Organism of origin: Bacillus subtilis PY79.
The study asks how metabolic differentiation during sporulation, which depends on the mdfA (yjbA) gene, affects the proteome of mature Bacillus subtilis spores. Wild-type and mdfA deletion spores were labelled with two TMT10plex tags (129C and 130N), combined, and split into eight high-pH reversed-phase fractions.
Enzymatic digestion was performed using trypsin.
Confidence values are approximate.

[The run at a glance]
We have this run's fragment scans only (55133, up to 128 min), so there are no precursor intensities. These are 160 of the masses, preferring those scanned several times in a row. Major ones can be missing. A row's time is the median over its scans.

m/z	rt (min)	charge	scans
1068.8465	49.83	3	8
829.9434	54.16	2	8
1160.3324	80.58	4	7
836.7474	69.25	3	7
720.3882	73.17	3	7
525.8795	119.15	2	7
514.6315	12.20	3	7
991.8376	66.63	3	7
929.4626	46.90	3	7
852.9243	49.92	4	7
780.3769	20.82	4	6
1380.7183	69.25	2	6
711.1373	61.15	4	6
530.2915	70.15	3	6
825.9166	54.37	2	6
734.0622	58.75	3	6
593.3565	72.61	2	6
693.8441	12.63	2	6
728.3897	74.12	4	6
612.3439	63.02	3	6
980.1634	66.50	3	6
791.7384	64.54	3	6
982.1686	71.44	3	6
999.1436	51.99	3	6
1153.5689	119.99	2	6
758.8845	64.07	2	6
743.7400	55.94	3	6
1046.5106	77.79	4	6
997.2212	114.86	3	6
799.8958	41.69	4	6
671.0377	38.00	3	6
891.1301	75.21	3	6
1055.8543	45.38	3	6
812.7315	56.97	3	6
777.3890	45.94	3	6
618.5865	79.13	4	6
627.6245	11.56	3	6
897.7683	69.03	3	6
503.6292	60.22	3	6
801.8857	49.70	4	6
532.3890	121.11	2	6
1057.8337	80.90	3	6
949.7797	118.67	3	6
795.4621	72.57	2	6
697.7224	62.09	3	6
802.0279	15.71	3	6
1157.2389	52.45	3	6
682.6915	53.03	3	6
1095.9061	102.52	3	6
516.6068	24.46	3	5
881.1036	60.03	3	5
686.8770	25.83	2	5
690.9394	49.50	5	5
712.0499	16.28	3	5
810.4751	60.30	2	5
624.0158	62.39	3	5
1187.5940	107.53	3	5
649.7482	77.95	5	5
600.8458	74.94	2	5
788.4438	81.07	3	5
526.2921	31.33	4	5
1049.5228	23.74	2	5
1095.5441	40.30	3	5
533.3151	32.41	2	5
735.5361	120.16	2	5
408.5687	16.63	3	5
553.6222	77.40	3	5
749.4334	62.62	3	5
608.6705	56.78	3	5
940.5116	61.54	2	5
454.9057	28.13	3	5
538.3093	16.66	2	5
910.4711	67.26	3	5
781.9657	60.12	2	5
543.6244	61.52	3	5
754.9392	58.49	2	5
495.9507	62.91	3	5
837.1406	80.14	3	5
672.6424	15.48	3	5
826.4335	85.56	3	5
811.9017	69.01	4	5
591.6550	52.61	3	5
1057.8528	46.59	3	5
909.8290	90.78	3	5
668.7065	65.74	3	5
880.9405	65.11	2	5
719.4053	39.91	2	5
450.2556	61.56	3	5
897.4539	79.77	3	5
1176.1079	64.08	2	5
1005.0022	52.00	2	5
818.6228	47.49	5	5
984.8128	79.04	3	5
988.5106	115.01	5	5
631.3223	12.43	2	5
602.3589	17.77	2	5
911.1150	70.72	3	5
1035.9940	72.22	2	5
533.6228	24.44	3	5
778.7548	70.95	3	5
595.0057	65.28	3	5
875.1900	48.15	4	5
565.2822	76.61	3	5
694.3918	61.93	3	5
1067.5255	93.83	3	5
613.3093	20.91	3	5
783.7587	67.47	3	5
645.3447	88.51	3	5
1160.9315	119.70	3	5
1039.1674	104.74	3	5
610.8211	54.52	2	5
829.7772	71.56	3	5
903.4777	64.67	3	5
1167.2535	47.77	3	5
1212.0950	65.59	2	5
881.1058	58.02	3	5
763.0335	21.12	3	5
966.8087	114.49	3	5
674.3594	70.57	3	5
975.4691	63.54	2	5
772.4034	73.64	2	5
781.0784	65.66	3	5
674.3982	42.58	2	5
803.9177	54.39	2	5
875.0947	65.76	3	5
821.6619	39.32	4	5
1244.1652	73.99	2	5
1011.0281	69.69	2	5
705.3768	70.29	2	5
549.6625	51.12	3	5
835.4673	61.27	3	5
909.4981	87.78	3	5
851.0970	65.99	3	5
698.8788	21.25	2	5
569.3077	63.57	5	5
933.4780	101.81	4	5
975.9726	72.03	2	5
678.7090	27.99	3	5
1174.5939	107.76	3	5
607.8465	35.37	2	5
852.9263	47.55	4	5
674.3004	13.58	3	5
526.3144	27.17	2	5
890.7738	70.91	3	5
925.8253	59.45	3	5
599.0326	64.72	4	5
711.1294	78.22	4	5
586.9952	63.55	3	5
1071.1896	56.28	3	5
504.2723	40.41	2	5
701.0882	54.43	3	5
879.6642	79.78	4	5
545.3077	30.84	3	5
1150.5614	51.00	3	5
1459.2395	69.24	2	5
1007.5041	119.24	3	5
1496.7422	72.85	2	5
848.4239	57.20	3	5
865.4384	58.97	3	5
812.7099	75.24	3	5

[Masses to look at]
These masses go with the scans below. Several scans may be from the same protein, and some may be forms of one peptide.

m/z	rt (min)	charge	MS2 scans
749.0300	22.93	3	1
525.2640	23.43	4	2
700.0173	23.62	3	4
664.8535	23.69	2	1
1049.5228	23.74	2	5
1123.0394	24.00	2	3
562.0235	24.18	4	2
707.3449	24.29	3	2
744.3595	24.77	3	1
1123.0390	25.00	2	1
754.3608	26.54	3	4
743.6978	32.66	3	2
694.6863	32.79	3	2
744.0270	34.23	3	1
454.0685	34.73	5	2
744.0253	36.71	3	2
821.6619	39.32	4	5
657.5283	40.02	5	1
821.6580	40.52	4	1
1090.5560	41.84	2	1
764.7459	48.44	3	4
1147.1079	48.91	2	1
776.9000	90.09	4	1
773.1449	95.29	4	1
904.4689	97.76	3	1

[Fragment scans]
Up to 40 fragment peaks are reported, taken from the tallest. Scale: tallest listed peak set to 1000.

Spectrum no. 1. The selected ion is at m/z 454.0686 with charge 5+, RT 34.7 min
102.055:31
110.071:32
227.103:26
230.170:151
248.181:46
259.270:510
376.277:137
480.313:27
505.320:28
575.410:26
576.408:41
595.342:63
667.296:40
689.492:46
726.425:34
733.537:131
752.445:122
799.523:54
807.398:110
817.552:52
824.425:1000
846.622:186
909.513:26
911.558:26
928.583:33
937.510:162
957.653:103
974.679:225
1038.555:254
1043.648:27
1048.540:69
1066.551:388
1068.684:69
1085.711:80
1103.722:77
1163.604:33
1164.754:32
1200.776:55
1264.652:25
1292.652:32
Matches:
* (tmt)-HREGDLEPEQLK(tmt)K(tmt) - confident
Peak identities: 376.28 y1+ +K(tmt); 733.54 y2+ +K(tmt); 846.62 y3+ +L; 974.68 y4+ +Q; 1103.72 y5+ +E; 1200.78 y6+ +P; 824.43 b5+; 937.51 b6+ +L; 1066.55 b7+ +E; 1163.60 b8+ +P; 1292.65 b9+ +E; 957.65 y4-NH3+; 1085.71 y5-H2O+; 505.32 b2-H2O+; 807.40 b5-NH3+; 1048.54 b7-H2O+; 909.51 a6+; 1038.56 a7+; 1264.65 a9+; 227.10 internal-EP; 102.06 imm. E; 110.07 imm. H; 230.17 whole tag

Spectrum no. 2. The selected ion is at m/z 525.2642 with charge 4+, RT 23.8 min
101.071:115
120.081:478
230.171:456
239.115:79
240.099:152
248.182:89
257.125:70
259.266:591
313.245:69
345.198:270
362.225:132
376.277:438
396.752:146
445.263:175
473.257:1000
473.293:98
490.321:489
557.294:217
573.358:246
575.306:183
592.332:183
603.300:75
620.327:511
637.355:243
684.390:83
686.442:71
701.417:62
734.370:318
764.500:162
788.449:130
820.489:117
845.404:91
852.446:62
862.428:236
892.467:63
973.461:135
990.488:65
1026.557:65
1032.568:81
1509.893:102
Matches:
* (tmt)-DQFNQQQQSQM(ox)NK(tmt) - confident
Peak identities: 376.28 y1+ +K(tmt); 490.32 y2+ +N; 637.36 y3+ +M(ox); 852.45 y5+ +SQ; 345.20 b1+ +(tmt)-D; 473.26 b2+ +Q; 620.33 b3+ +F; 734.37 b4+ +N; 862.43 b5+ +Q; 990.49 b6+ +Q; 473.29 y2-NH3+; 573.36 y3-CH4SO+; 701.42 y4-CH4SO+; 788.45 y5-CH4SO+; 603.30 b3-NH3+; 845.40 b5-NH3+; 973.46 b6-NH3+; 445.26 a2+; 592.33 a3+; 257.13 internal-QQ; 101.07 imm. Q; 120.08 imm. F; 230.17 whole tag

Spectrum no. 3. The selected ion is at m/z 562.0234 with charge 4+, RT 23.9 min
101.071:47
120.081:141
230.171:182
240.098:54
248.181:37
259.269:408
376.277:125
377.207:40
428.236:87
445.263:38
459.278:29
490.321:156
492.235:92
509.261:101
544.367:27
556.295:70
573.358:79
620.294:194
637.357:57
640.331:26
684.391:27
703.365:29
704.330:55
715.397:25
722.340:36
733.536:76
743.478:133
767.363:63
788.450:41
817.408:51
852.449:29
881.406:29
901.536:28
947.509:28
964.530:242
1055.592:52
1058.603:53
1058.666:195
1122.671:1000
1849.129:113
Relative to scan 2, this peptide measures about 147.04 Da heavier. The peaks in common include that scan's y1+, y2+, y3+ and y5+. Shifted by that mass: that scan's b1+ to 492.24 (b2+ here), b2+ to 620.29 (b3+ here), b3+ to 767.36 (b4+ here), b4+ to 881.41 (b5+ here).
Matches:
* (tmt)-M(ox)DQFNQQQQSQM(ox)NK(tmt) - confident
Peak identities: 376.28 y1+ +K(tmt); 490.32 y2+ +N; 637.36 y3+ +M(ox); 852.45 y5+ +SQ; 377.21 b1+ +(tmt)-M(ox); 492.24 b2+ +D; 620.29 b3+ +Q; 767.36 b4+ +F; 881.41 b5+ +N; 573.36 y3-CH4SO+; 788.45 y5-CH4SO+; 428.24 b2-CH4SO+; 556.30 b3-CH4SO+; 703.37 b4-CH4SO+; 817.41 b5-CH4SO+; 101.07 imm. Q; 120.08 imm. F; 230.17 whole tag

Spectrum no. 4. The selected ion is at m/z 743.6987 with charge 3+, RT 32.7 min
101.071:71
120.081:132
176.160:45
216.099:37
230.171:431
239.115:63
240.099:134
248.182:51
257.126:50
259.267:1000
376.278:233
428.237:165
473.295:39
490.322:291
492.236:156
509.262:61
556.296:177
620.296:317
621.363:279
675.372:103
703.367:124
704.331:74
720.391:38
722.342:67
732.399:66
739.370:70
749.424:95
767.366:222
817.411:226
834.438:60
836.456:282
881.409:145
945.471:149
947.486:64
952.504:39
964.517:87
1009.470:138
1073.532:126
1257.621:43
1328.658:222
Compared with scan 3, the neutral mass is about 15.99 Da lighter. Shared peaks include that scan's b2+, b3+, b4+, b5+, y1+ and y2+. Shifted by that mass: that scan's y3+ to 621.36, y5+ to 836.46.
Matches:
* (tmt)-M(ox)DQFNQQQQSQMNK(tmt) - confident
Peak identities: 376.28 y1+ +K(tmt); 490.32 y2+ +N; 621.36 y3+ +M; 749.42 y4+ +Q; 836.46 y5+ +S; 964.52 y6+ +Q; 492.24 b2+ +(tmt)-M(ox)D; 620.30 b3+ +Q; 767.37 b4+ +F; 881.41 b5+ +N; 1009.47 b6+ +Q; 473.30 y2-NH3+; 732.40 y4-NH3+; 947.49 y6-NH3+; 428.24 b2-CH4SO+; 556.30 b3-CH4SO+; 703.37 b4-CH4SO+; 817.41 b5-CH4SO+; 945.47 b6-CH4SO+; 1073.53 b7-CH4SO+; 739.37 a4+; 216.10 internal-QS; 257.13 internal-QQ; 101.07 imm. Q; 120.08 imm. F; 230.17 whole tag

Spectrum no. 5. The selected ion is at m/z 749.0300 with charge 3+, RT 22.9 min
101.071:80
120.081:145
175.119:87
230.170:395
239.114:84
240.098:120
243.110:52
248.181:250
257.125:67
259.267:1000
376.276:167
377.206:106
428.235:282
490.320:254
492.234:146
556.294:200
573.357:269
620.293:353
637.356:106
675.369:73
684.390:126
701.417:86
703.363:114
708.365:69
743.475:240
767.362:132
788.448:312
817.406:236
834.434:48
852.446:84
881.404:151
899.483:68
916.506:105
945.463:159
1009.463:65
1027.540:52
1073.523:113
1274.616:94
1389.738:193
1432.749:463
The same neutral mass as scan 3, at another charge. Shared peaks include scan 3's b2+, b3+, b4+, b5+, y1+, y2+, y3+ and y5+.
Matches:
* (tmt)-M(ox)DQFNQQQQSQM(ox)NK(tmt) - confident
Peak identities: 376.28 y1+ +K(tmt); 490.32 y2+ +N; 637.36 y3+ +M(ox); 852.45 y5+ +SQ; 377.21 b1+ +(tmt)-M(ox); 492.23 b2+ +D; 620.29 b3+ +Q; 767.36 b4+ +F; 881.40 b5+ +N; 1009.46 b6+ +Q; 573.36 y3-CH4SO+; 701.42 y4-CH4SO+; 788.45 y5-CH4SO+; 834.43 y5-H2O+; 916.51 y6-CH4SO+; 428.24 b2-CH4SO+; 556.29 b3-CH4SO+; 703.36 b4-CH4SO+; 817.41 b5-CH4SO+; 945.46 b6-CH4SO+; 1073.52 b7-CH4SO+; 101.07 imm. Q; 120.08 imm. F; 230.17 whole tag

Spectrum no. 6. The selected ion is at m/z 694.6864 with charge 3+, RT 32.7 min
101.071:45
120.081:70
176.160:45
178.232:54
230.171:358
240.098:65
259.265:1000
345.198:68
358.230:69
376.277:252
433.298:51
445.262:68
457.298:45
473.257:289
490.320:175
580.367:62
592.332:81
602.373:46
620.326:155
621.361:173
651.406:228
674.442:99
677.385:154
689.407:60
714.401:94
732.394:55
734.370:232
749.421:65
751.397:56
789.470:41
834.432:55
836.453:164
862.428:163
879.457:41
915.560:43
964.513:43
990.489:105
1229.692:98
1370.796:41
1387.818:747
Against scan 2, this peptide measures about 15.99 Da lighter. Shared peaks include scan 2's b1+, b2+, b3+, b4+, b5+, b6+, y1+ and y2+. Moved by the same mass: that scan's y3+ to 621.36, y5+ to 836.45.
Matches:
* (tmt)-DQFNQQQQSQMNK(tmt) - confident
Peak identities: 376.28 y1+ +K(tmt); 490.32 y2+ +N; 621.36 y3+ +M; 749.42 y4+ +Q; 836.45 y5+ +S; 964.51 y6+ +Q; 345.20 b1+ +(tmt)-D; 473.26 b2+ +Q; 620.33 b3+ +F; 734.37 b4+ +N; 862.43 b5+ +Q; 990.49 b6+ +Q; 732.39 y4-NH3+; 445.26 a2+; 592.33 a3+; 834.43 a5+; 101.07 imm. Q; 120.08 imm. F; 230.17 whole tag

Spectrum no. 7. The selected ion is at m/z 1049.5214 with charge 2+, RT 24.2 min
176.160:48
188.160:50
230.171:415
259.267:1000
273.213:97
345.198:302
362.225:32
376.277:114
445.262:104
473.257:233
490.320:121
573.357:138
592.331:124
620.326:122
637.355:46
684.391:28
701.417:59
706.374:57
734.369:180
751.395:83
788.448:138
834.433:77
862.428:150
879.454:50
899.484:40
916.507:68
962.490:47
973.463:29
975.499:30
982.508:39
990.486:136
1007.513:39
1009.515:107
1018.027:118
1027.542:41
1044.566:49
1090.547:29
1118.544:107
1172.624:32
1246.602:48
The same neutral mass as scan 2, in a different charge state and at about the same time. Recurring here: that scan's b2+, b3+, b4+, b5+, b6+, y1+, y2+ and y3+.
Matches:
* (tmt)-DQFNQQQQSQM(ox)NK(tmt) - confident
Peak identities: 376.28 y1+ +K(tmt); 490.32 y2+ +N; 637.36 y3+ +M(ox); 345.20 b1+ +(tmt)-D; 473.26 b2+ +Q; 620.33 b3+ +F; 734.37 b4+ +N; 862.43 b5+ +Q; 990.49 b6+ +Q; 1118.54 b7+ +Q; 1246.60 b8+ +Q; 573.36 y3-CH4SO+; 701.42 y4-CH4SO+; 788.45 y5-CH4SO+; 834.43 y5-H2O+; 916.51 y6-CH4SO+; 962.49 y6-H2O+; 1044.57 y7-CH4SO+; 1090.55 y7-H2O+; 1172.62 y8-CH4SO+; 973.46 b6-NH3+; 445.26 a2+; 592.33 a3+; 706.37 a4+; 230.17 whole tag

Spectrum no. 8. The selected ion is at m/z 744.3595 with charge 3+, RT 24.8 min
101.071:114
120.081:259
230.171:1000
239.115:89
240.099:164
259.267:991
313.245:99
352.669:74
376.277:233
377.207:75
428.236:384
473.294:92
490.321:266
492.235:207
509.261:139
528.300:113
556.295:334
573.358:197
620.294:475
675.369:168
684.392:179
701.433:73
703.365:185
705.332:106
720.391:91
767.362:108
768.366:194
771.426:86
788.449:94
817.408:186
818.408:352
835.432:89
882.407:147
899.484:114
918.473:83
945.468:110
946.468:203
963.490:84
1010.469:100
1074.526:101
Matches:
* (tmt)-M(ox)DQFNQQQ(deam)QSQMNK(tmt) picked at isotope +1 - unlikely
* (tmt)-M(ox)DQFNQQQQ(deam)SQMNK(tmt) picked at isotope +1 - unlikely
Peak identities (top candidate): 376.28 y1+ +K(tmt); 490.32 y2+ +N; 377.21 b1+ +(tmt)-M(ox); 492.24 b2+ +D; 620.29 b3+ +Q; 767.36 b4+ +F; 473.29 y2-NH3+; 428.24 b2-CH4SO+; 556.30 b3-CH4SO+; 703.37 b4-CH4SO+; 817.41 b5-CH4SO+; 945.47 b6-CH4SO+; 101.07 imm. Q; 120.08 imm. F; 230.17 whole tag; 768.37 b4+ isotope; 818.41 b5-CH4SO+ isotope; 946.47 b6-CH4SO+ isotope

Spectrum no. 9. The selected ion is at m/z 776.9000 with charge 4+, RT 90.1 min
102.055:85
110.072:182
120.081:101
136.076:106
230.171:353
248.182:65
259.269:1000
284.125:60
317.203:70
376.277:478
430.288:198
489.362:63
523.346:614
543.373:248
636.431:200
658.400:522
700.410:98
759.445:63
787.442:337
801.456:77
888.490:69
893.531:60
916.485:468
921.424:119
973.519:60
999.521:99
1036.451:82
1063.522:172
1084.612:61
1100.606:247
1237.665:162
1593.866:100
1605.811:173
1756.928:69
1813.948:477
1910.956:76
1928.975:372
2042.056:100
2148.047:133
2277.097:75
Matches:
* (tmt)-SLIDEEM(ox)IDGYGRPFQDEQIFK(tmt) - confident
Peak identities: 376.28 y1+ +K(tmt); 523.35 y2+ +F; 636.43 y3+ +I; 893.53 y5+ +EQ; 1593.87 y11+; 1756.93 y12+ +Y; 1813.95 y13+ +G; 1928.98 y14+ +D; 2042.06 y15+ +I; 317.20 b1+ +(tmt)-S; 430.29 b2+ +L; 543.37 b3+ +I; 658.40 b4+ +D; 787.44 b5+ +E; 916.49 b6+ +E; 1063.52 b7+ +M(ox); 1910.96 y14-H2O+; 999.52 b7-CH4SO+; 2148.05 b17-CH4SO+; 2277.10 b18-CH4SO+; 759.45 a5+; 888.49 a6+; 102.06 imm. E; 120.08 imm. F; 136.08 imm. Y; 230.17 whole tag

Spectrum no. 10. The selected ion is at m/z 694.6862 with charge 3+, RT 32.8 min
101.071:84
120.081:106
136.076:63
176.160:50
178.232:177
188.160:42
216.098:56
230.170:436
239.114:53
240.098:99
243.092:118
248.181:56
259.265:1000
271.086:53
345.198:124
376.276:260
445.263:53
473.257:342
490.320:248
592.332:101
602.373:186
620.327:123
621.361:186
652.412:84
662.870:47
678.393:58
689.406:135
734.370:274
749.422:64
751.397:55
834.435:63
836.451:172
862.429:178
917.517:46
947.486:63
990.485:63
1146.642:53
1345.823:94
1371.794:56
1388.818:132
Same precursor as scan 6 and at about the same time. The peaks in common include scan 6's b4+, b5+, b6+, y1+, y2+, y3+, y4+ and y5+.
Matches:
* (tmt)-DQFNQQQQSQMNK(tmt) - confident
Peak identities: 376.28 y1+ +K(tmt); 490.32 y2+ +N; 621.36 y3+ +M; 749.42 y4+ +Q; 836.45 y5+ +S; 345.20 b1+ +(tmt)-D; 473.26 b2+ +Q; 620.33 b3+ +F; 734.37 b4+ +N; 862.43 b5+ +Q; 990.49 b6+ +Q; 947.49 y6-NH3+; 445.26 a2+; 592.33 a3+; 834.44 a5+; 216.10 internal-QS; 101.07 imm. Q; 120.08 imm. F; 230.17 whole tag

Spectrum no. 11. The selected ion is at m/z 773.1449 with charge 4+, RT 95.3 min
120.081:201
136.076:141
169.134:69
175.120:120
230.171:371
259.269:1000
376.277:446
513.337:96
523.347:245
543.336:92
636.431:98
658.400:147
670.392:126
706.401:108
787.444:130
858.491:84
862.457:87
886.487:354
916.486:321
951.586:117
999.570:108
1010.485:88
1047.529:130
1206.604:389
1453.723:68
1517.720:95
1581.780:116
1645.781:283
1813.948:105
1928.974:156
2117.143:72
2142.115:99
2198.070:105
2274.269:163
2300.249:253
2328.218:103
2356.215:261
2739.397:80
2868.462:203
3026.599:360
Matches:
* (tmt)-SLIDEEMIDGYGRPFQDEQIFK(tmt) picked at isotope +1 - likely
* (tmt)-SLIDEEMIDGYGRPFQ(deam)DEQIFK(tmt) - unlikely
* (tmt)-SLIDEEMIDGYGRPFQDEQ(deam)IFK(tmt) - unlikely
Peak identities (top candidate): 376.28 y1+ +K(tmt); 523.35 y2+ +F; 636.43 y3+ +I; 1813.95 y13+; 1928.97 y14+ +D; 658.40 b4+; 787.44 b5+ +E; 916.49 b6+ +E; 1047.53 b7+ +M; 120.08 imm. F; 136.08 imm. Y; 230.17 whole tag

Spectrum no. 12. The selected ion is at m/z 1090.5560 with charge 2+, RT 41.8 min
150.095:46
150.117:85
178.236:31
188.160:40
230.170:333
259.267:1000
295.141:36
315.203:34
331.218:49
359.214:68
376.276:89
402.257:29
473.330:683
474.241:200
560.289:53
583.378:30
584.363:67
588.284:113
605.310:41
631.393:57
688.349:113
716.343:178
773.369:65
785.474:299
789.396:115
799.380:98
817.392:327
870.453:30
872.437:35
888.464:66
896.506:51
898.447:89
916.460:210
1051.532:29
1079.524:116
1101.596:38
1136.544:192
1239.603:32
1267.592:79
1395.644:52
Matches:
* (tmt)-EDNQTVYGMQPSQPK(tmt) - confident
Peak identities: 376.28 y1+ +K(tmt); 473.33 y2+ +P; 785.47 y5+ +PSQ; 1101.60 y8+ +GMQ; 359.21 b1+ +(tmt)-E; 474.24 b2+ +D; 588.28 b3+ +N; 716.34 b4+ +Q; 817.39 b5+ +T; 916.46 b6+ +V; 1079.52 b7+ +Y; 1136.54 b8+ +G; 1267.59 b9+ +M; 1395.64 b10+ +Q; 583.38 y3-H2O+; 584.36 y3-NH3+; 896.51 y6-NH3+; 799.38 b5-H2O+; 898.45 b6-H2O+; 331.22 a1+; 560.29 a3+; 688.35 a4+; 789.40 a5+; 888.46 a6+; 1051.53 a7+; 230.17 whole tag

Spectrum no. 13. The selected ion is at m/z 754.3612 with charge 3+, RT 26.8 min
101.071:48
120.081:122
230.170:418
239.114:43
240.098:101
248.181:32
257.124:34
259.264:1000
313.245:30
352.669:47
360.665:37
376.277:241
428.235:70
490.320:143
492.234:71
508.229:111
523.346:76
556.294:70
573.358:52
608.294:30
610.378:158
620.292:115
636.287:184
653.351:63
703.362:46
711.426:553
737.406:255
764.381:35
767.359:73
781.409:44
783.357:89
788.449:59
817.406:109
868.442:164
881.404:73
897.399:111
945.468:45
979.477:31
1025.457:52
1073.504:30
Against scan 5, this peptide measures about 15.99 Da heavier. Recurring here: that scan's b2+, b3+, b4+, b5+, y1+ and y2+. Shifted by that mass: that scan's y3+ to 653.35, y5+ to 868.44.
Matches:
* (tmt)-M(ox)DQFNQQQQSQM(diox)NK(tmt) - probable
Peak identities: 376.28 y1+ +K(tmt); 490.32 y2+ +N; 653.35 y3+ +M(diox); 781.41 y4+ +Q; 868.44 y5+ +S; 492.23 b2+ +(tmt)-M(ox)D; 620.29 b3+ +Q; 767.36 b4+ +F; 881.40 b5+ +N; 764.38 y4-NH3+; 979.48 y6-NH3+; 428.24 b2-CH4SO+; 556.29 b3-CH4SO+; 703.36 b4-CH4SO+; 817.41 b5-CH4SO+; 945.47 b6-CH4SO+; 101.07 imm. Q; 120.08 imm. F; 230.17 whole tag

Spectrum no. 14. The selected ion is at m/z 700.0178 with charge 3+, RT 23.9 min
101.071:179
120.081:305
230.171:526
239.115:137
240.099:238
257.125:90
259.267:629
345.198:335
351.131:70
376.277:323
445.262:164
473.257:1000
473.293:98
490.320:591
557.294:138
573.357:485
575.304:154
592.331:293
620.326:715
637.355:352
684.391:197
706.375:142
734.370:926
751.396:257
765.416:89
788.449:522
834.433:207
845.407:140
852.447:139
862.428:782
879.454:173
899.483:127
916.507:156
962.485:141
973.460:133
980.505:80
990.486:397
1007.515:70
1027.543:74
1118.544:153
The same neutral mass as scan 7, at another charge and at about the same time. Recurring here: that scan's b3+, b4+, b5+, b6+, b7+, y1+, y2+ and y3+.
Matches:
* (tmt)-DQFNQQQQSQM(ox)NK(tmt) - confident
Peak identities: 376.28 y1+ +K(tmt); 490.32 y2+ +N; 637.36 y3+ +M(ox); 765.42 y4+ +Q; 852.45 y5+ +S; 980.51 y6+ +Q; 345.20 b1+ +(tmt)-D; 473.26 b2+ +Q; 620.33 b3+ +F; 734.37 b4+ +N; 862.43 b5+ +Q; 990.49 b6+ +Q; 1118.54 b7+ +Q; 473.29 y2-NH3+; 573.36 y3-CH4SO+; 788.45 y5-CH4SO+; 834.43 y5-H2O+; 916.51 y6-CH4SO+; 845.41 b5-NH3+; 973.46 b6-NH3+; 445.26 a2+; 592.33 a3+; 706.38 a4+; 257.13 internal-QQ; 101.07 imm. Q; 120.08 imm. F; 230.17 whole tag

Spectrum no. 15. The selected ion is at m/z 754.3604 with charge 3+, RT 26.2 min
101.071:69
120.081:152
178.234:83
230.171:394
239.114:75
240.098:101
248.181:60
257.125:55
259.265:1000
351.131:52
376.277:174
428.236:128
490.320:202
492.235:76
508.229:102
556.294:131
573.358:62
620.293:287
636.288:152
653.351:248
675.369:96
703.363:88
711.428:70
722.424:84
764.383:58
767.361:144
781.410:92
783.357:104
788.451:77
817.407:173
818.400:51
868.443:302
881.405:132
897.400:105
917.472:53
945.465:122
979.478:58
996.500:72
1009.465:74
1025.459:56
Same precursor as scan 13. Recurring here: scan 13's b3+, b4+, b5+, y1+, y2+, y3+, y4+ and y5+.
Matches:
* (tmt)-M(ox)DQFNQQQQSQM(diox)NK(tmt) - probable
Peak identities: 376.28 y1+ +K(tmt); 490.32 y2+ +N; 653.35 y3+ +M(diox); 781.41 y4+ +Q; 868.44 y5+ +S; 996.50 y6+ +Q; 492.24 b2+ +(tmt)-M(ox)D; 620.29 b3+ +Q; 767.36 b4+ +F; 881.41 b5+ +N; 1009.47 b6+ +Q; 764.38 y4-NH3+; 979.48 y6-NH3+; 428.24 b2-CH4SO+; 556.29 b3-CH4SO+; 703.36 b4-CH4SO+; 817.41 b5-CH4SO+; 945.47 b6-CH4SO+; 101.07 imm. Q; 120.08 imm. F; 230.17 whole tag

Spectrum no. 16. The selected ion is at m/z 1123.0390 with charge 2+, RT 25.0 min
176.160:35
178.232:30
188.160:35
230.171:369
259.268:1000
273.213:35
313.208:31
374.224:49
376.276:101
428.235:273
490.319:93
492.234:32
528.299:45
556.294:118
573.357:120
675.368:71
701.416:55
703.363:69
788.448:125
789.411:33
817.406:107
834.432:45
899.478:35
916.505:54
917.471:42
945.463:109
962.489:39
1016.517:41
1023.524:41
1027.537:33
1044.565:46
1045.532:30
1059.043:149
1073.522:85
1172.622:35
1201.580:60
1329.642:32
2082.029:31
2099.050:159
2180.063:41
The same neutral mass as scan 3, in a different charge state. The peaks in common include that scan's b2+, y1+ and y2+.
Matches:
* (tmt)-M(ox)DQFNQQQQSQM(ox)NK(tmt) - possible
Peak identities: 376.28 y1+ +K(tmt); 490.32 y2+ +N; 492.23 b2+ +(tmt)-M(ox)D; 573.36 y3-CH4SO+; 701.42 y4-CH4SO+; 788.45 y5-CH4SO+; 834.43 y5-H2O+; 916.51 y6-CH4SO+; 962.49 y6-H2O+; 1044.57 y7-CH4SO+; 1172.62 y8-CH4SO+; 428.24 b2-CH4SO+; 556.29 b3-CH4SO+; 703.36 b4-CH4SO+; 817.41 b5-CH4SO+; 945.46 b6-CH4SO+; 1073.52 b7-CH4SO+; 1201.58 b8-CH4SO+; 1329.64 b9-CH4SO+; 230.17 whole tag

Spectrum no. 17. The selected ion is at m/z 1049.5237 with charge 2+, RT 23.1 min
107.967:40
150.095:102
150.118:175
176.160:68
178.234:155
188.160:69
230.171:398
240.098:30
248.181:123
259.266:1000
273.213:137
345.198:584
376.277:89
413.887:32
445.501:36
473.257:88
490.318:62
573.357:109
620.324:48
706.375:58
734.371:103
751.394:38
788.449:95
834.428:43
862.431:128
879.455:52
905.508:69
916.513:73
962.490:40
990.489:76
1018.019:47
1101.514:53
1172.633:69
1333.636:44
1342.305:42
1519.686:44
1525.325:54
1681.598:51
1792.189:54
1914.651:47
The same neutral mass as scan 14, in a different charge state. Recurring here: that scan's b1+, b2+, b3+, b4+, b5+, b6+, y1+ and y2+.
Matches:
* (tmt)-DQFNQQQQSQM(ox)NK(tmt) - confident
Peak identities: 376.28 y1+ +K(tmt); 490.32 y2+ +N; 345.20 b1+ +(tmt)-D; 473.26 b2+ +Q; 620.32 b3+ +F; 734.37 b4+ +N; 862.43 b5+ +Q; 990.49 b6+ +Q; 1333.64 b9+ +QQS; 573.36 y3-CH4SO+; 788.45 y5-CH4SO+; 834.43 y5-H2O+; 916.51 y6-CH4SO+; 962.49 y6-H2O+; 1101.51 b7-NH3+; 706.38 a4+; 230.17 whole tag

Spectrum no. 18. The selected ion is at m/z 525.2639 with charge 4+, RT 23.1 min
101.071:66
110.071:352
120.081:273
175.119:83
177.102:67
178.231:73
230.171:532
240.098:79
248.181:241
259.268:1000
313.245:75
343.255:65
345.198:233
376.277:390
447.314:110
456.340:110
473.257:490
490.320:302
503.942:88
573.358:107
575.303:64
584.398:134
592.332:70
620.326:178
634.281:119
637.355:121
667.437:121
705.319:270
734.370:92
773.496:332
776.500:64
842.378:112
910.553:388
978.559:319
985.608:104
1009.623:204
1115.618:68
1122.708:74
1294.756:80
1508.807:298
Same precursor as scan 2. The peaks in common include scan 2's b1+, b2+, b3+, b4+, y1+, y2+ and y3+.
Matches:
* (tmt)-DQFNQQQQSQM(ox)NK(tmt) - confident
Peak identities: 376.28 y1+ +K(tmt); 490.32 y2+ +N; 637.36 y3+ +M(ox); 345.20 b1+ +(tmt)-D; 473.26 b2+ +Q; 620.33 b3+ +F; 734.37 b4+ +N; 573.36 y3-CH4SO+; 592.33 a3+; 101.07 imm. Q; 120.08 imm. F; 230.17 whole tag

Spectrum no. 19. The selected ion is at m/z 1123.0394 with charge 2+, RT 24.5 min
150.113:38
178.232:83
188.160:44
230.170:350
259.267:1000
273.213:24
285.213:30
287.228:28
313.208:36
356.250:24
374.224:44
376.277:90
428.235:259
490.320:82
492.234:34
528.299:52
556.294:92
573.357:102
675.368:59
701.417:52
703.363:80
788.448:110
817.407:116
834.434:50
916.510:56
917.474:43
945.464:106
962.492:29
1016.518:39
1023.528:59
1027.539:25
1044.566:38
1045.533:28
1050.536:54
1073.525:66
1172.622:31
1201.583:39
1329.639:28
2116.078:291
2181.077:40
The same neutral mass as scan 3, at another charge. The peaks in common include that scan's b2+, y1+ and y2+.
Matches:
* (tmt)-M(ox)DQFNQQQQSQM(ox)NK(tmt) - possible
Peak identities: 376.28 y1+ +K(tmt); 490.32 y2+ +N; 492.23 b2+ +(tmt)-M(ox)D; 573.36 y3-CH4SO+; 701.42 y4-CH4SO+; 788.45 y5-CH4SO+; 834.43 y5-H2O+; 916.51 y6-CH4SO+; 962.49 y6-H2O+; 1044.57 y7-CH4SO+; 1172.62 y8-CH4SO+; 428.24 b2-CH4SO+; 556.29 b3-CH4SO+; 703.36 b4-CH4SO+; 817.41 b5-CH4SO+; 945.46 b6-CH4SO+; 1073.53 b7-CH4SO+; 1201.58 b8-CH4SO+; 1329.64 b9-CH4SO+; 230.17 whole tag

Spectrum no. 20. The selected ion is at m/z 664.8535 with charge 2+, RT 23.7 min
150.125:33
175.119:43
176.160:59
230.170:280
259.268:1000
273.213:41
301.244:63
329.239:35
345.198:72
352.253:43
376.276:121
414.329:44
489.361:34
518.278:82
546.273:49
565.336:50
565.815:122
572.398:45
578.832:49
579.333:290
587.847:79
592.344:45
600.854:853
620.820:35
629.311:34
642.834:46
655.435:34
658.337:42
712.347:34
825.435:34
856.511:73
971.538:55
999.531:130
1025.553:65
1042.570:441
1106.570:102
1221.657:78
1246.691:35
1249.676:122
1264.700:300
Matches:
* (tmt)-DSNM(ox)M(ox)LK(tmt) - possible
Peak identities: 376.28 y1+ +K(tmt); 489.36 y2+ +L; 345.20 b1+ +(tmt)-D; 546.27 b3+ +SN; 572.40 y3-CH4SO+; 629.31 b4-CH4SO+; 518.28 a3+; 230.17 whole tag

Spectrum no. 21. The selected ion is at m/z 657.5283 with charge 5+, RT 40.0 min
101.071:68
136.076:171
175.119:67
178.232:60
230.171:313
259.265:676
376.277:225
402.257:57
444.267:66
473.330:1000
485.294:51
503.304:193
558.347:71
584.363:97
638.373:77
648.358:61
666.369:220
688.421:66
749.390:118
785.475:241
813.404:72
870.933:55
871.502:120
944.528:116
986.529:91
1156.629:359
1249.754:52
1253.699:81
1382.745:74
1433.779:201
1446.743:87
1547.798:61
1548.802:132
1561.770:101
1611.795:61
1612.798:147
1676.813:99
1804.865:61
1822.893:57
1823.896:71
Matches:
* (tmt)-TATYM(diox)MK(tmt)EDNQTVYGM(ox)QPSQPK(tmt) - unlikely
* (tmt)-TATYMM(diox)K(tmt)EDNQTVYGM(ox)QPSQPK(tmt) - unlikely
The site of the modification is ambiguous.
Peak identities (top candidate): 376.28 y1+ +K(tmt); 473.33 y2+ +P; 688.42 y4+ +SQ; 785.48 y5+ +P; 402.26 b2+ +(tmt)-TA; 503.30 b3+ +T; 666.37 b4+ +Y; 1446.74 b8+; 1561.77 b9+ +D; 584.36 y3-NH3+; 485.29 b3-H2O+; 648.36 b4-H2O+; 638.37 a4+; 101.07 imm. Q; 136.08 imm. Y; 230.17 whole tag

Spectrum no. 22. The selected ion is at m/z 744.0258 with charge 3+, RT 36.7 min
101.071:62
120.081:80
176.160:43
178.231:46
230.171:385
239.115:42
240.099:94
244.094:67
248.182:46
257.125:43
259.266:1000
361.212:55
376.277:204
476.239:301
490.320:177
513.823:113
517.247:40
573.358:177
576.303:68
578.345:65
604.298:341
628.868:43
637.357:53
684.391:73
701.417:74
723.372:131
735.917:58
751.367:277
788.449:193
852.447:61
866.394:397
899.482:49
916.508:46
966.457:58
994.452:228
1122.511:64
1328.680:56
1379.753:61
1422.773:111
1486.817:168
Compared with scan 3, this peptide measures about 15.01 Da lighter. Shared peaks include that scan's y1+, y2+, y3+ and y5+. Moved by the same mass: that scan's b5+ to 866.39.
Matches:
* (tmt)-MDQFN(deam)QQQQSQM(ox)NK(tmt) - confident
Peak identities: 376.28 y1+ +K(tmt); 490.32 y2+ +N; 637.36 y3+ +M(ox); 852.45 y5+ +SQ; 361.21 b1+ +(tmt)-M; 476.24 b2+ +D; 604.30 b3+ +Q; 751.37 b4+ +F; 866.39 b5+ +N(deam); 994.45 b6+ +Q; 1122.51 b7+ +Q; 573.36 y3-CH4SO+; 701.42 y4-CH4SO+; 788.45 y5-CH4SO+; 916.51 y6-CH4SO+; 576.30 a3+; 723.37 a4+; 966.46 a6+; 244.09 internal-DQ; 257.13 internal-QQ; 101.07 imm. Q; 120.08 imm. F; 230.17 whole tag

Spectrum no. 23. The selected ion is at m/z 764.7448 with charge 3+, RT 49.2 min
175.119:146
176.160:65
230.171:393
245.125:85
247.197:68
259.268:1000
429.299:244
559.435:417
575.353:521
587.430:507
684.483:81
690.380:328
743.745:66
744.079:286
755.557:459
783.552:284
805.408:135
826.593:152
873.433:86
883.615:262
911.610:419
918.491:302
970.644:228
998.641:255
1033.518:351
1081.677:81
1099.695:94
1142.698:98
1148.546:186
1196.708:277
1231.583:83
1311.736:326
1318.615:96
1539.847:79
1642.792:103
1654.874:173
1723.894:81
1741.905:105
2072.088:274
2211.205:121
Matches:
* (tmt)-K(tmt)PVQSM(ox)NDIDDSIISR - confident
Peak identities: 175.12 y1+ +R; 575.35 y5+; 690.38 y6+ +D; 805.41 y7+ +D; 918.49 y8+ +I; 1033.52 y9+ +D; 587.43 b1+ +(tmt)-K(tmt); 684.48 b2+ +P; 783.55 b3+ +V; 911.61 b4+ +Q; 998.64 b5+ +S; 245.13 y2-NH3+; 1081.68 b6-CH4SO+; 559.44 a1+; 755.56 a3+; 883.62 a4+; 970.64 a5+; 230.17 whole tag

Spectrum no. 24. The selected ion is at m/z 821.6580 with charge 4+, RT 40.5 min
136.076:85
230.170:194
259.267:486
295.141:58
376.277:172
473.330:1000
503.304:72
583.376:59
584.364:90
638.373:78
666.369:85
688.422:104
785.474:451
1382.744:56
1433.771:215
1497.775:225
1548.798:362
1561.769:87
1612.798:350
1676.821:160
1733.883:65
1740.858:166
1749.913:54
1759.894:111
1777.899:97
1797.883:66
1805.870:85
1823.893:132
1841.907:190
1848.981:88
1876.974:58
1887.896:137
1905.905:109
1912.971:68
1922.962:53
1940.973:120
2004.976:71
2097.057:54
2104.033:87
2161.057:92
Matches:
* (tmt)-TATYM(diox)MK(tmt)EDNQTVYGM(ox)QPSQPK(tmt) - unlikely
* (tmt)-TATYMM(diox)K(tmt)EDNQTVYGM(ox)QPSQPK(tmt) - unlikely
The site of the modification is ambiguous.
Peak identities (top candidate): 376.28 y1+ +K(tmt); 473.33 y2+ +P; 688.42 y4+ +SQ; 785.47 y5+ +P; 503.30 b3+ +(tmt)-TAT; 666.37 b4+ +Y; 1561.77 b9+; 583.38 y3-H2O+; 584.36 y3-NH3+; 1887.90 b12-NH3+; 638.37 a4+; 136.08 imm. Y; 230.17 whole tag

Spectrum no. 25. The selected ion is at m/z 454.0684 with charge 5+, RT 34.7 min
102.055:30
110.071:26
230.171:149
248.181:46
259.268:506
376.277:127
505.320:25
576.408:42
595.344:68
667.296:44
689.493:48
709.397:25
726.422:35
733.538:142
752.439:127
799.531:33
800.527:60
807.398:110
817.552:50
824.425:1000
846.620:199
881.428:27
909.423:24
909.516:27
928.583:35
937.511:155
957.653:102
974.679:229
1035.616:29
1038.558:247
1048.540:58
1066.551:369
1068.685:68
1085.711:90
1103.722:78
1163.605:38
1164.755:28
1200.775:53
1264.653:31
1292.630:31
Same precursor as scan 1 and at about the same time. The peaks in common include that scan's b7+, b8+, y1+, y2+, y3+, y4+, y5+ and y6+.
Matches:
* (tmt)-HREGDLEPEQLK(tmt)K(tmt) - confident
Peak identities: 376.28 y1+ +K(tmt); 733.54 y2+ +K(tmt); 846.62 y3+ +L; 974.68 y4+ +Q; 1103.72 y5+ +E; 1200.78 y6+ +P; 709.40 b4+; 824.43 b5+ +D; 937.51 b6+ +L; 1066.55 b7+ +E; 1163.61 b8+ +P; 957.65 y4-NH3+; 1085.71 y5-H2O+; 505.32 b2-H2O+; 807.40 b5-NH3+; 1048.54 b7-H2O+; 909.52 a6+; 1038.56 a7+; 102.06 imm. E; 110.07 imm. H; 230.17 whole tag

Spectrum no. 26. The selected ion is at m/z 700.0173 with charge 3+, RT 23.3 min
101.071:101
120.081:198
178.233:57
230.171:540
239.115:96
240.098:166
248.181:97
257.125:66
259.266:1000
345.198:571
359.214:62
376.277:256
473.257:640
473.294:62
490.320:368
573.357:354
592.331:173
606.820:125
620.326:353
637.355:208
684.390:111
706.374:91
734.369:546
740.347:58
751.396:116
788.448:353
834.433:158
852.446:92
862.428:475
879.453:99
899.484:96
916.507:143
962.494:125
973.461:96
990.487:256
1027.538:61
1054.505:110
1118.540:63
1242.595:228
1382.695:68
Same precursor as scan 14. Recurring here: scan 14's b4+, b5+, b6+, b7+, y1+, y2+, y3+ and y5+.
Matches:
* (tmt)-DQFNQQQQSQM(ox)NK(tmt) - confident
Peak identities: 376.28 y1+ +K(tmt); 490.32 y2+ +N; 637.36 y3+ +M(ox); 852.45 y5+ +SQ; 345.20 b1+ +(tmt)-D; 473.26 b2+ +Q; 620.33 b3+ +F; 734.37 b4+ +N; 862.43 b5+ +Q; 990.49 b6+ +Q; 1118.54 b7+ +Q; 473.29 y2-NH3+; 573.36 y3-CH4SO+; 788.45 y5-CH4SO+; 834.43 y5-H2O+; 916.51 y6-CH4SO+; 962.49 y6-H2O+; 973.46 b6-NH3+; 592.33 a3+; 706.37 a4+; 257.13 internal-QQ; 101.07 imm. Q; 120.08 imm. F; 230.17 whole tag

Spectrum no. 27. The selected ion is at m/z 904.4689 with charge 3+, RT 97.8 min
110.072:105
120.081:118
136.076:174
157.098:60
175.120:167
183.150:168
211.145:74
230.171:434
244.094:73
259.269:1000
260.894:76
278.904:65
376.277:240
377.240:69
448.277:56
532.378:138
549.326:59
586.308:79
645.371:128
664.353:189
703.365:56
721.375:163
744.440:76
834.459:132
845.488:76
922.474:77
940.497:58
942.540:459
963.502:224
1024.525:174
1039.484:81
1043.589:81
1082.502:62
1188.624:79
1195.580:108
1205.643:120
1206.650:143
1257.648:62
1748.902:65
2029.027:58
Matches:
* (tmt)-FATN(deam)GIELTEAEFNELVASNRR - probable
Peak identities: 175.12 y1+ +R; 1205.64 y10+; 703.37 y12++ +AE; 1748.90 y15+ +LTE; 1024.53 y18++ +GIE; 377.24 b1+ +(tmt)-F; 448.28 b2+ +A; 549.33 b3+ +T; 664.35 b4+ +N(deam); 721.38 b5+ +G; 834.46 b6+ +I; 963.50 b7+ +E; 586.31 y5-NH3+; 1188.62 y10-NH3+; 120.08 imm. F; 230.17 whole tag; 1206.65 y10+ isotope

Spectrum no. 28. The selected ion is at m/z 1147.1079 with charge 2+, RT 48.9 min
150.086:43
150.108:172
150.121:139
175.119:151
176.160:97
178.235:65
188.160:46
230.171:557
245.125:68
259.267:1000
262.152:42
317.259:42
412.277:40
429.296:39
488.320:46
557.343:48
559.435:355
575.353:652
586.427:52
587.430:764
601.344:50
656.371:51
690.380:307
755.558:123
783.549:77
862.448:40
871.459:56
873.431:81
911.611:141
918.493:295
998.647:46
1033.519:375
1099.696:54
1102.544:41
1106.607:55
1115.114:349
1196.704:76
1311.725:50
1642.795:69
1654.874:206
Compared with scan 23, the neutral mass is about 0.99 Da heavier. The peaks in common include that scan's b3+, b4+, b5+, y1+, y5+, y6+, y8+ and y9+.
Matches:
* (tmt)-K(tmt)PVQSM(ox)N(deam)DIDDSIISR - probable
Peak identities: 175.12 y1+ +R; 262.15 y2+ +S; 488.32 y4+ +II; 575.35 y5+ +S; 690.38 y6+ +D; 918.49 y8+ +ID; 1033.52 y9+ +D; 587.43 b1+ +(tmt)-K(tmt); 783.55 b3+ +PV; 911.61 b4+ +Q; 998.65 b5+ +S; 245.13 y2-NH3+; 557.34 y5-H2O+; 1642.80 y15-CH4SO+; 1196.70 b7-CH4SO+; 1654.87 b11-CH4SO+; 559.44 a1+; 755.56 a3+; 1115.11 precursor-CH4SO++; 230.17 whole tag

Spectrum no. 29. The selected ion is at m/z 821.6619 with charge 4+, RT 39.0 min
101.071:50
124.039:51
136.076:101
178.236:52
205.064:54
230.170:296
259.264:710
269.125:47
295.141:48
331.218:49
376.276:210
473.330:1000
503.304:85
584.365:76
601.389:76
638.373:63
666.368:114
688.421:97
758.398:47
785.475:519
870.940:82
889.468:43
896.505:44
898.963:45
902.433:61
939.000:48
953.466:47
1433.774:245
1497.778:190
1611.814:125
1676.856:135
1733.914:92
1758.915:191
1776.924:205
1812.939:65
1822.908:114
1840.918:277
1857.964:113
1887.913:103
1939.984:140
Matches:
* (tmt)-TATYM(diox)MK(tmt)EDNQTVYGM(ox)QPSQPK(tmt) - unlikely
* (tmt)-TATYMM(diox)K(tmt)EDNQTVYGM(ox)QPSQPK(tmt) - unlikely
* (tmt)-TATYM(diox)M(ox)K(tmt)EDNQTVYGMQPSQPK(tmt) - unlikely
The site of the modification is ambiguous.
Peak identities (top candidate): 376.28 y1+ +K(tmt); 473.33 y2+ +P; 601.39 y3+ +Q; 688.42 y4+ +S; 785.48 y5+ +P; 331.22 b1+ +(tmt)-T; 503.30 b3+ +AT; 666.37 b4+ +Y; 902.43 b11++; 584.37 y3-NH3+; 896.51 y6-NH3+; 638.37 a4+; 205.06 internal-GM(ox); 101.07 imm. Q; 136.08 imm. Y; 230.17 whole tag

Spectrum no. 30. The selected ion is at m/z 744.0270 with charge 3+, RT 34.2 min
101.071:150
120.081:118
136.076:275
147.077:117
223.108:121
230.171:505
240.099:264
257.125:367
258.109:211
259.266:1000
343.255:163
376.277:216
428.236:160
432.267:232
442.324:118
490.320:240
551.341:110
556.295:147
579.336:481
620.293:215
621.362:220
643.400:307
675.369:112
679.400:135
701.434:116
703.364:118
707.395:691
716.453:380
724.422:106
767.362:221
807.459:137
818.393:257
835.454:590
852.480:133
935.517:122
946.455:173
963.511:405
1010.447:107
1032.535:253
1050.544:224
Compared with scan 4, this peptide measures about 0.98 Da heavier. Shared peaks include that scan's b3+, b4+, y1+, y2+ and y3+. Shifted by that mass: that scan's b6+ to 1010.45.
Matches:
* (tmt)-M(ox)DQFN(deam)QQQQSQMNK(tmt) - possible
* (tmt)-M(ox)DQFNQ(deam)QQQSQMNK(tmt) - unlikely
The site of the modification is ambiguous.
Peak identities (top candidate): 376.28 y1+ +K(tmt); 490.32 y2+ +N; 621.36 y3+ +M; 620.29 b3+ +(tmt)-M(ox)DQ; 767.36 b4+ +F; 1010.45 b6+ +N(deam)Q; 428.24 b2-CH4SO+; 556.30 b3-CH4SO+; 703.36 b4-CH4SO+; 818.39 b5-CH4SO+; 946.46 b6-CH4SO+; 101.07 imm. Q; 120.08 imm. F; 230.17 whole tag

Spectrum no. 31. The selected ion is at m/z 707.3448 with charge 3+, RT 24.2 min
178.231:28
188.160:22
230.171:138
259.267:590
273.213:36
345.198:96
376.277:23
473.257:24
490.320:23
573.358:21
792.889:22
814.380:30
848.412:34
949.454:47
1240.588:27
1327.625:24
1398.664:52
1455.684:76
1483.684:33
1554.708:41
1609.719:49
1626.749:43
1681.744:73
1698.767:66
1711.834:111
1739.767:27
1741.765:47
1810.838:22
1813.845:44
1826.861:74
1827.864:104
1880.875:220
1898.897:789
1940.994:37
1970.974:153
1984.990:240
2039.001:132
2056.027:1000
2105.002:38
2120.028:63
Matches: no reliable match

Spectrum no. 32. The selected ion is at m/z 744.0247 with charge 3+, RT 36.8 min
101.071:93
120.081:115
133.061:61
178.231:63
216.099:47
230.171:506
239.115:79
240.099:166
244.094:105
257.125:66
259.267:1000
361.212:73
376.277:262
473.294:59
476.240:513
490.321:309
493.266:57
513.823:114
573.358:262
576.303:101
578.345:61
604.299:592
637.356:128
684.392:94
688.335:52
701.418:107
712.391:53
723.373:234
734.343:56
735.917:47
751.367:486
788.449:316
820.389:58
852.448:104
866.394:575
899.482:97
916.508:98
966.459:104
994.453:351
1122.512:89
Same precursor as scan 22 and at about the same time. The peaks in common include that scan's b4+, b5+, b6+, b7+, y1+, y2+, y3+ and y5+.
Matches:
* (tmt)-MDQFN(deam)QQQQSQM(ox)NK(tmt) - confident
Peak identities: 376.28 y1+ +K(tmt); 490.32 y2+ +N; 637.36 y3+ +M(ox); 852.45 y5+ +SQ; 361.21 b1+ +(tmt)-M; 476.24 b2+ +D; 604.30 b3+ +Q; 751.37 b4+ +F; 866.39 b5+ +N(deam); 994.45 b6+ +Q; 1122.51 b7+ +Q; 473.29 y2-NH3+; 573.36 y3-CH4SO+; 701.42 y4-CH4SO+; 788.45 y5-CH4SO+; 916.51 y6-CH4SO+; 734.34 b4-NH3+; 576.30 a3+; 723.37 a4+; 966.46 a6+; 216.10 internal-QS; 244.09 internal-DQ; 257.13 internal-QQ; 101.07 imm. Q; 120.08 imm. F; 230.17 whole tag

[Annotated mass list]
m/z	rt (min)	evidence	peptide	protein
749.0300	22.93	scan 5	(tmt)-M(ox)DQFNQQQQSQM(ox)NK(tmt)	yhcQ
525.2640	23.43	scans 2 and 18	(tmt)-DQFNQQQQSQM(ox)NK(tmt)	yhcQ
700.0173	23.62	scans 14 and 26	(tmt)-DQFNQQQQSQM(ox)NK(tmt)	yhcQ
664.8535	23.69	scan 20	(tmt)-DSNM(ox)M(ox)LK(tmt) (uncertain)	ywqA, if the peptide is right
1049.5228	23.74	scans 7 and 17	(tmt)-DQFNQQQQSQM(ox)NK(tmt)	yhcQ
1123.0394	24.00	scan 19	(tmt)-M(ox)DQFNQQQQSQM(ox)NK(tmt) (uncertain)	yhcQ, if the peptide is right
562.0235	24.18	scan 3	(tmt)-M(ox)DQFNQQQQSQM(ox)NK(tmt)	yhcQ
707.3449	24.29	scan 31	unlabelled	-
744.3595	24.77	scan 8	(tmt)-M(ox)DQFNQQQ(deam)QSQMNK(tmt) picked at isotope +1 (only a guess)	yhcQ, if the peptide is right
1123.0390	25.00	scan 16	(tmt)-M(ox)DQFNQQQQSQM(ox)NK(tmt) (uncertain)	yhcQ, if the peptide is right
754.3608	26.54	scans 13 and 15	(tmt)-M(ox)DQFNQQQQSQM(diox)NK(tmt)	yhcQ
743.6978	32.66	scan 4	(tmt)-M(ox)DQFNQQQQSQMNK(tmt)	yhcQ
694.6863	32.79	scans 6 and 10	(tmt)-DQFNQQQQSQMNK(tmt)	yhcQ
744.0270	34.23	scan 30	(tmt)-M(ox)DQFN(deam)QQQQSQMNK(tmt) (uncertain)	yhcQ, if the peptide is right
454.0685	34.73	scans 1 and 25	(tmt)-HREGDLEPEQLK(tmt)K(tmt)	yugF
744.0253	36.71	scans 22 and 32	(tmt)-MDQFN(deam)QQQQSQM(ox)NK(tmt)	yhcQ
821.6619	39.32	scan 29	(tmt)-TATYM(diox)MK(tmt)EDNQTVYGM(ox)QPSQPK(tmt) (only a guess)	yhcQ, if the peptide is right
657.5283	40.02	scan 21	(tmt)-TATYM(diox)MK(tmt)EDNQTVYGM(ox)QPSQPK(tmt) (only a guess)	yhcQ, if the peptide is right
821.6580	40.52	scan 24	(tmt)-TATYM(diox)MK(tmt)EDNQTVYGM(ox)QPSQPK(tmt) (only a guess)	yhcQ, if the peptide is right
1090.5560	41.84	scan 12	(tmt)-EDNQTVYGMQPSQPK(tmt)	yhcQ
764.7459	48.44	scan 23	(tmt)-K(tmt)PVQSM(ox)NDIDDSIISR	yhcQ
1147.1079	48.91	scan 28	(tmt)-K(tmt)PVQSM(ox)N(deam)DIDDSIISR	yhcQ
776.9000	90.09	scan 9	(tmt)-SLIDEEM(ox)IDGYGRPFQDEQIFK(tmt)	yugF
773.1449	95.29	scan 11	(tmt)-SLIDEEMIDGYGRPFQDEQIFK(tmt) picked at isotope +1 (modification uncertain)	yugF
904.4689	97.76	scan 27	(tmt)-FATN(deam)GIELTEAEFNELVASNRR	ywqA

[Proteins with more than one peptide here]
- Scans 1, 9, 11 and 25: 2 peptides of Uncharacterized hydrolase YugF (yugF, O05235). These scans cover residues 172-193 and 201-213 of its 273 residues.
- Scans 2, 3, 4, 5, 6, 7, 10, 12, 13, 14, 15, 17, 18, 22, 23, 26, 28 and 32: 4 peptides of Spore coat protein F-like protein YhcQ (yhcQ, P54601). These scans cover residues 1-14 and 97-127 of its 217 residues. Scans 8, 16, 19, 21, 24, 29 and 30 may belong here too.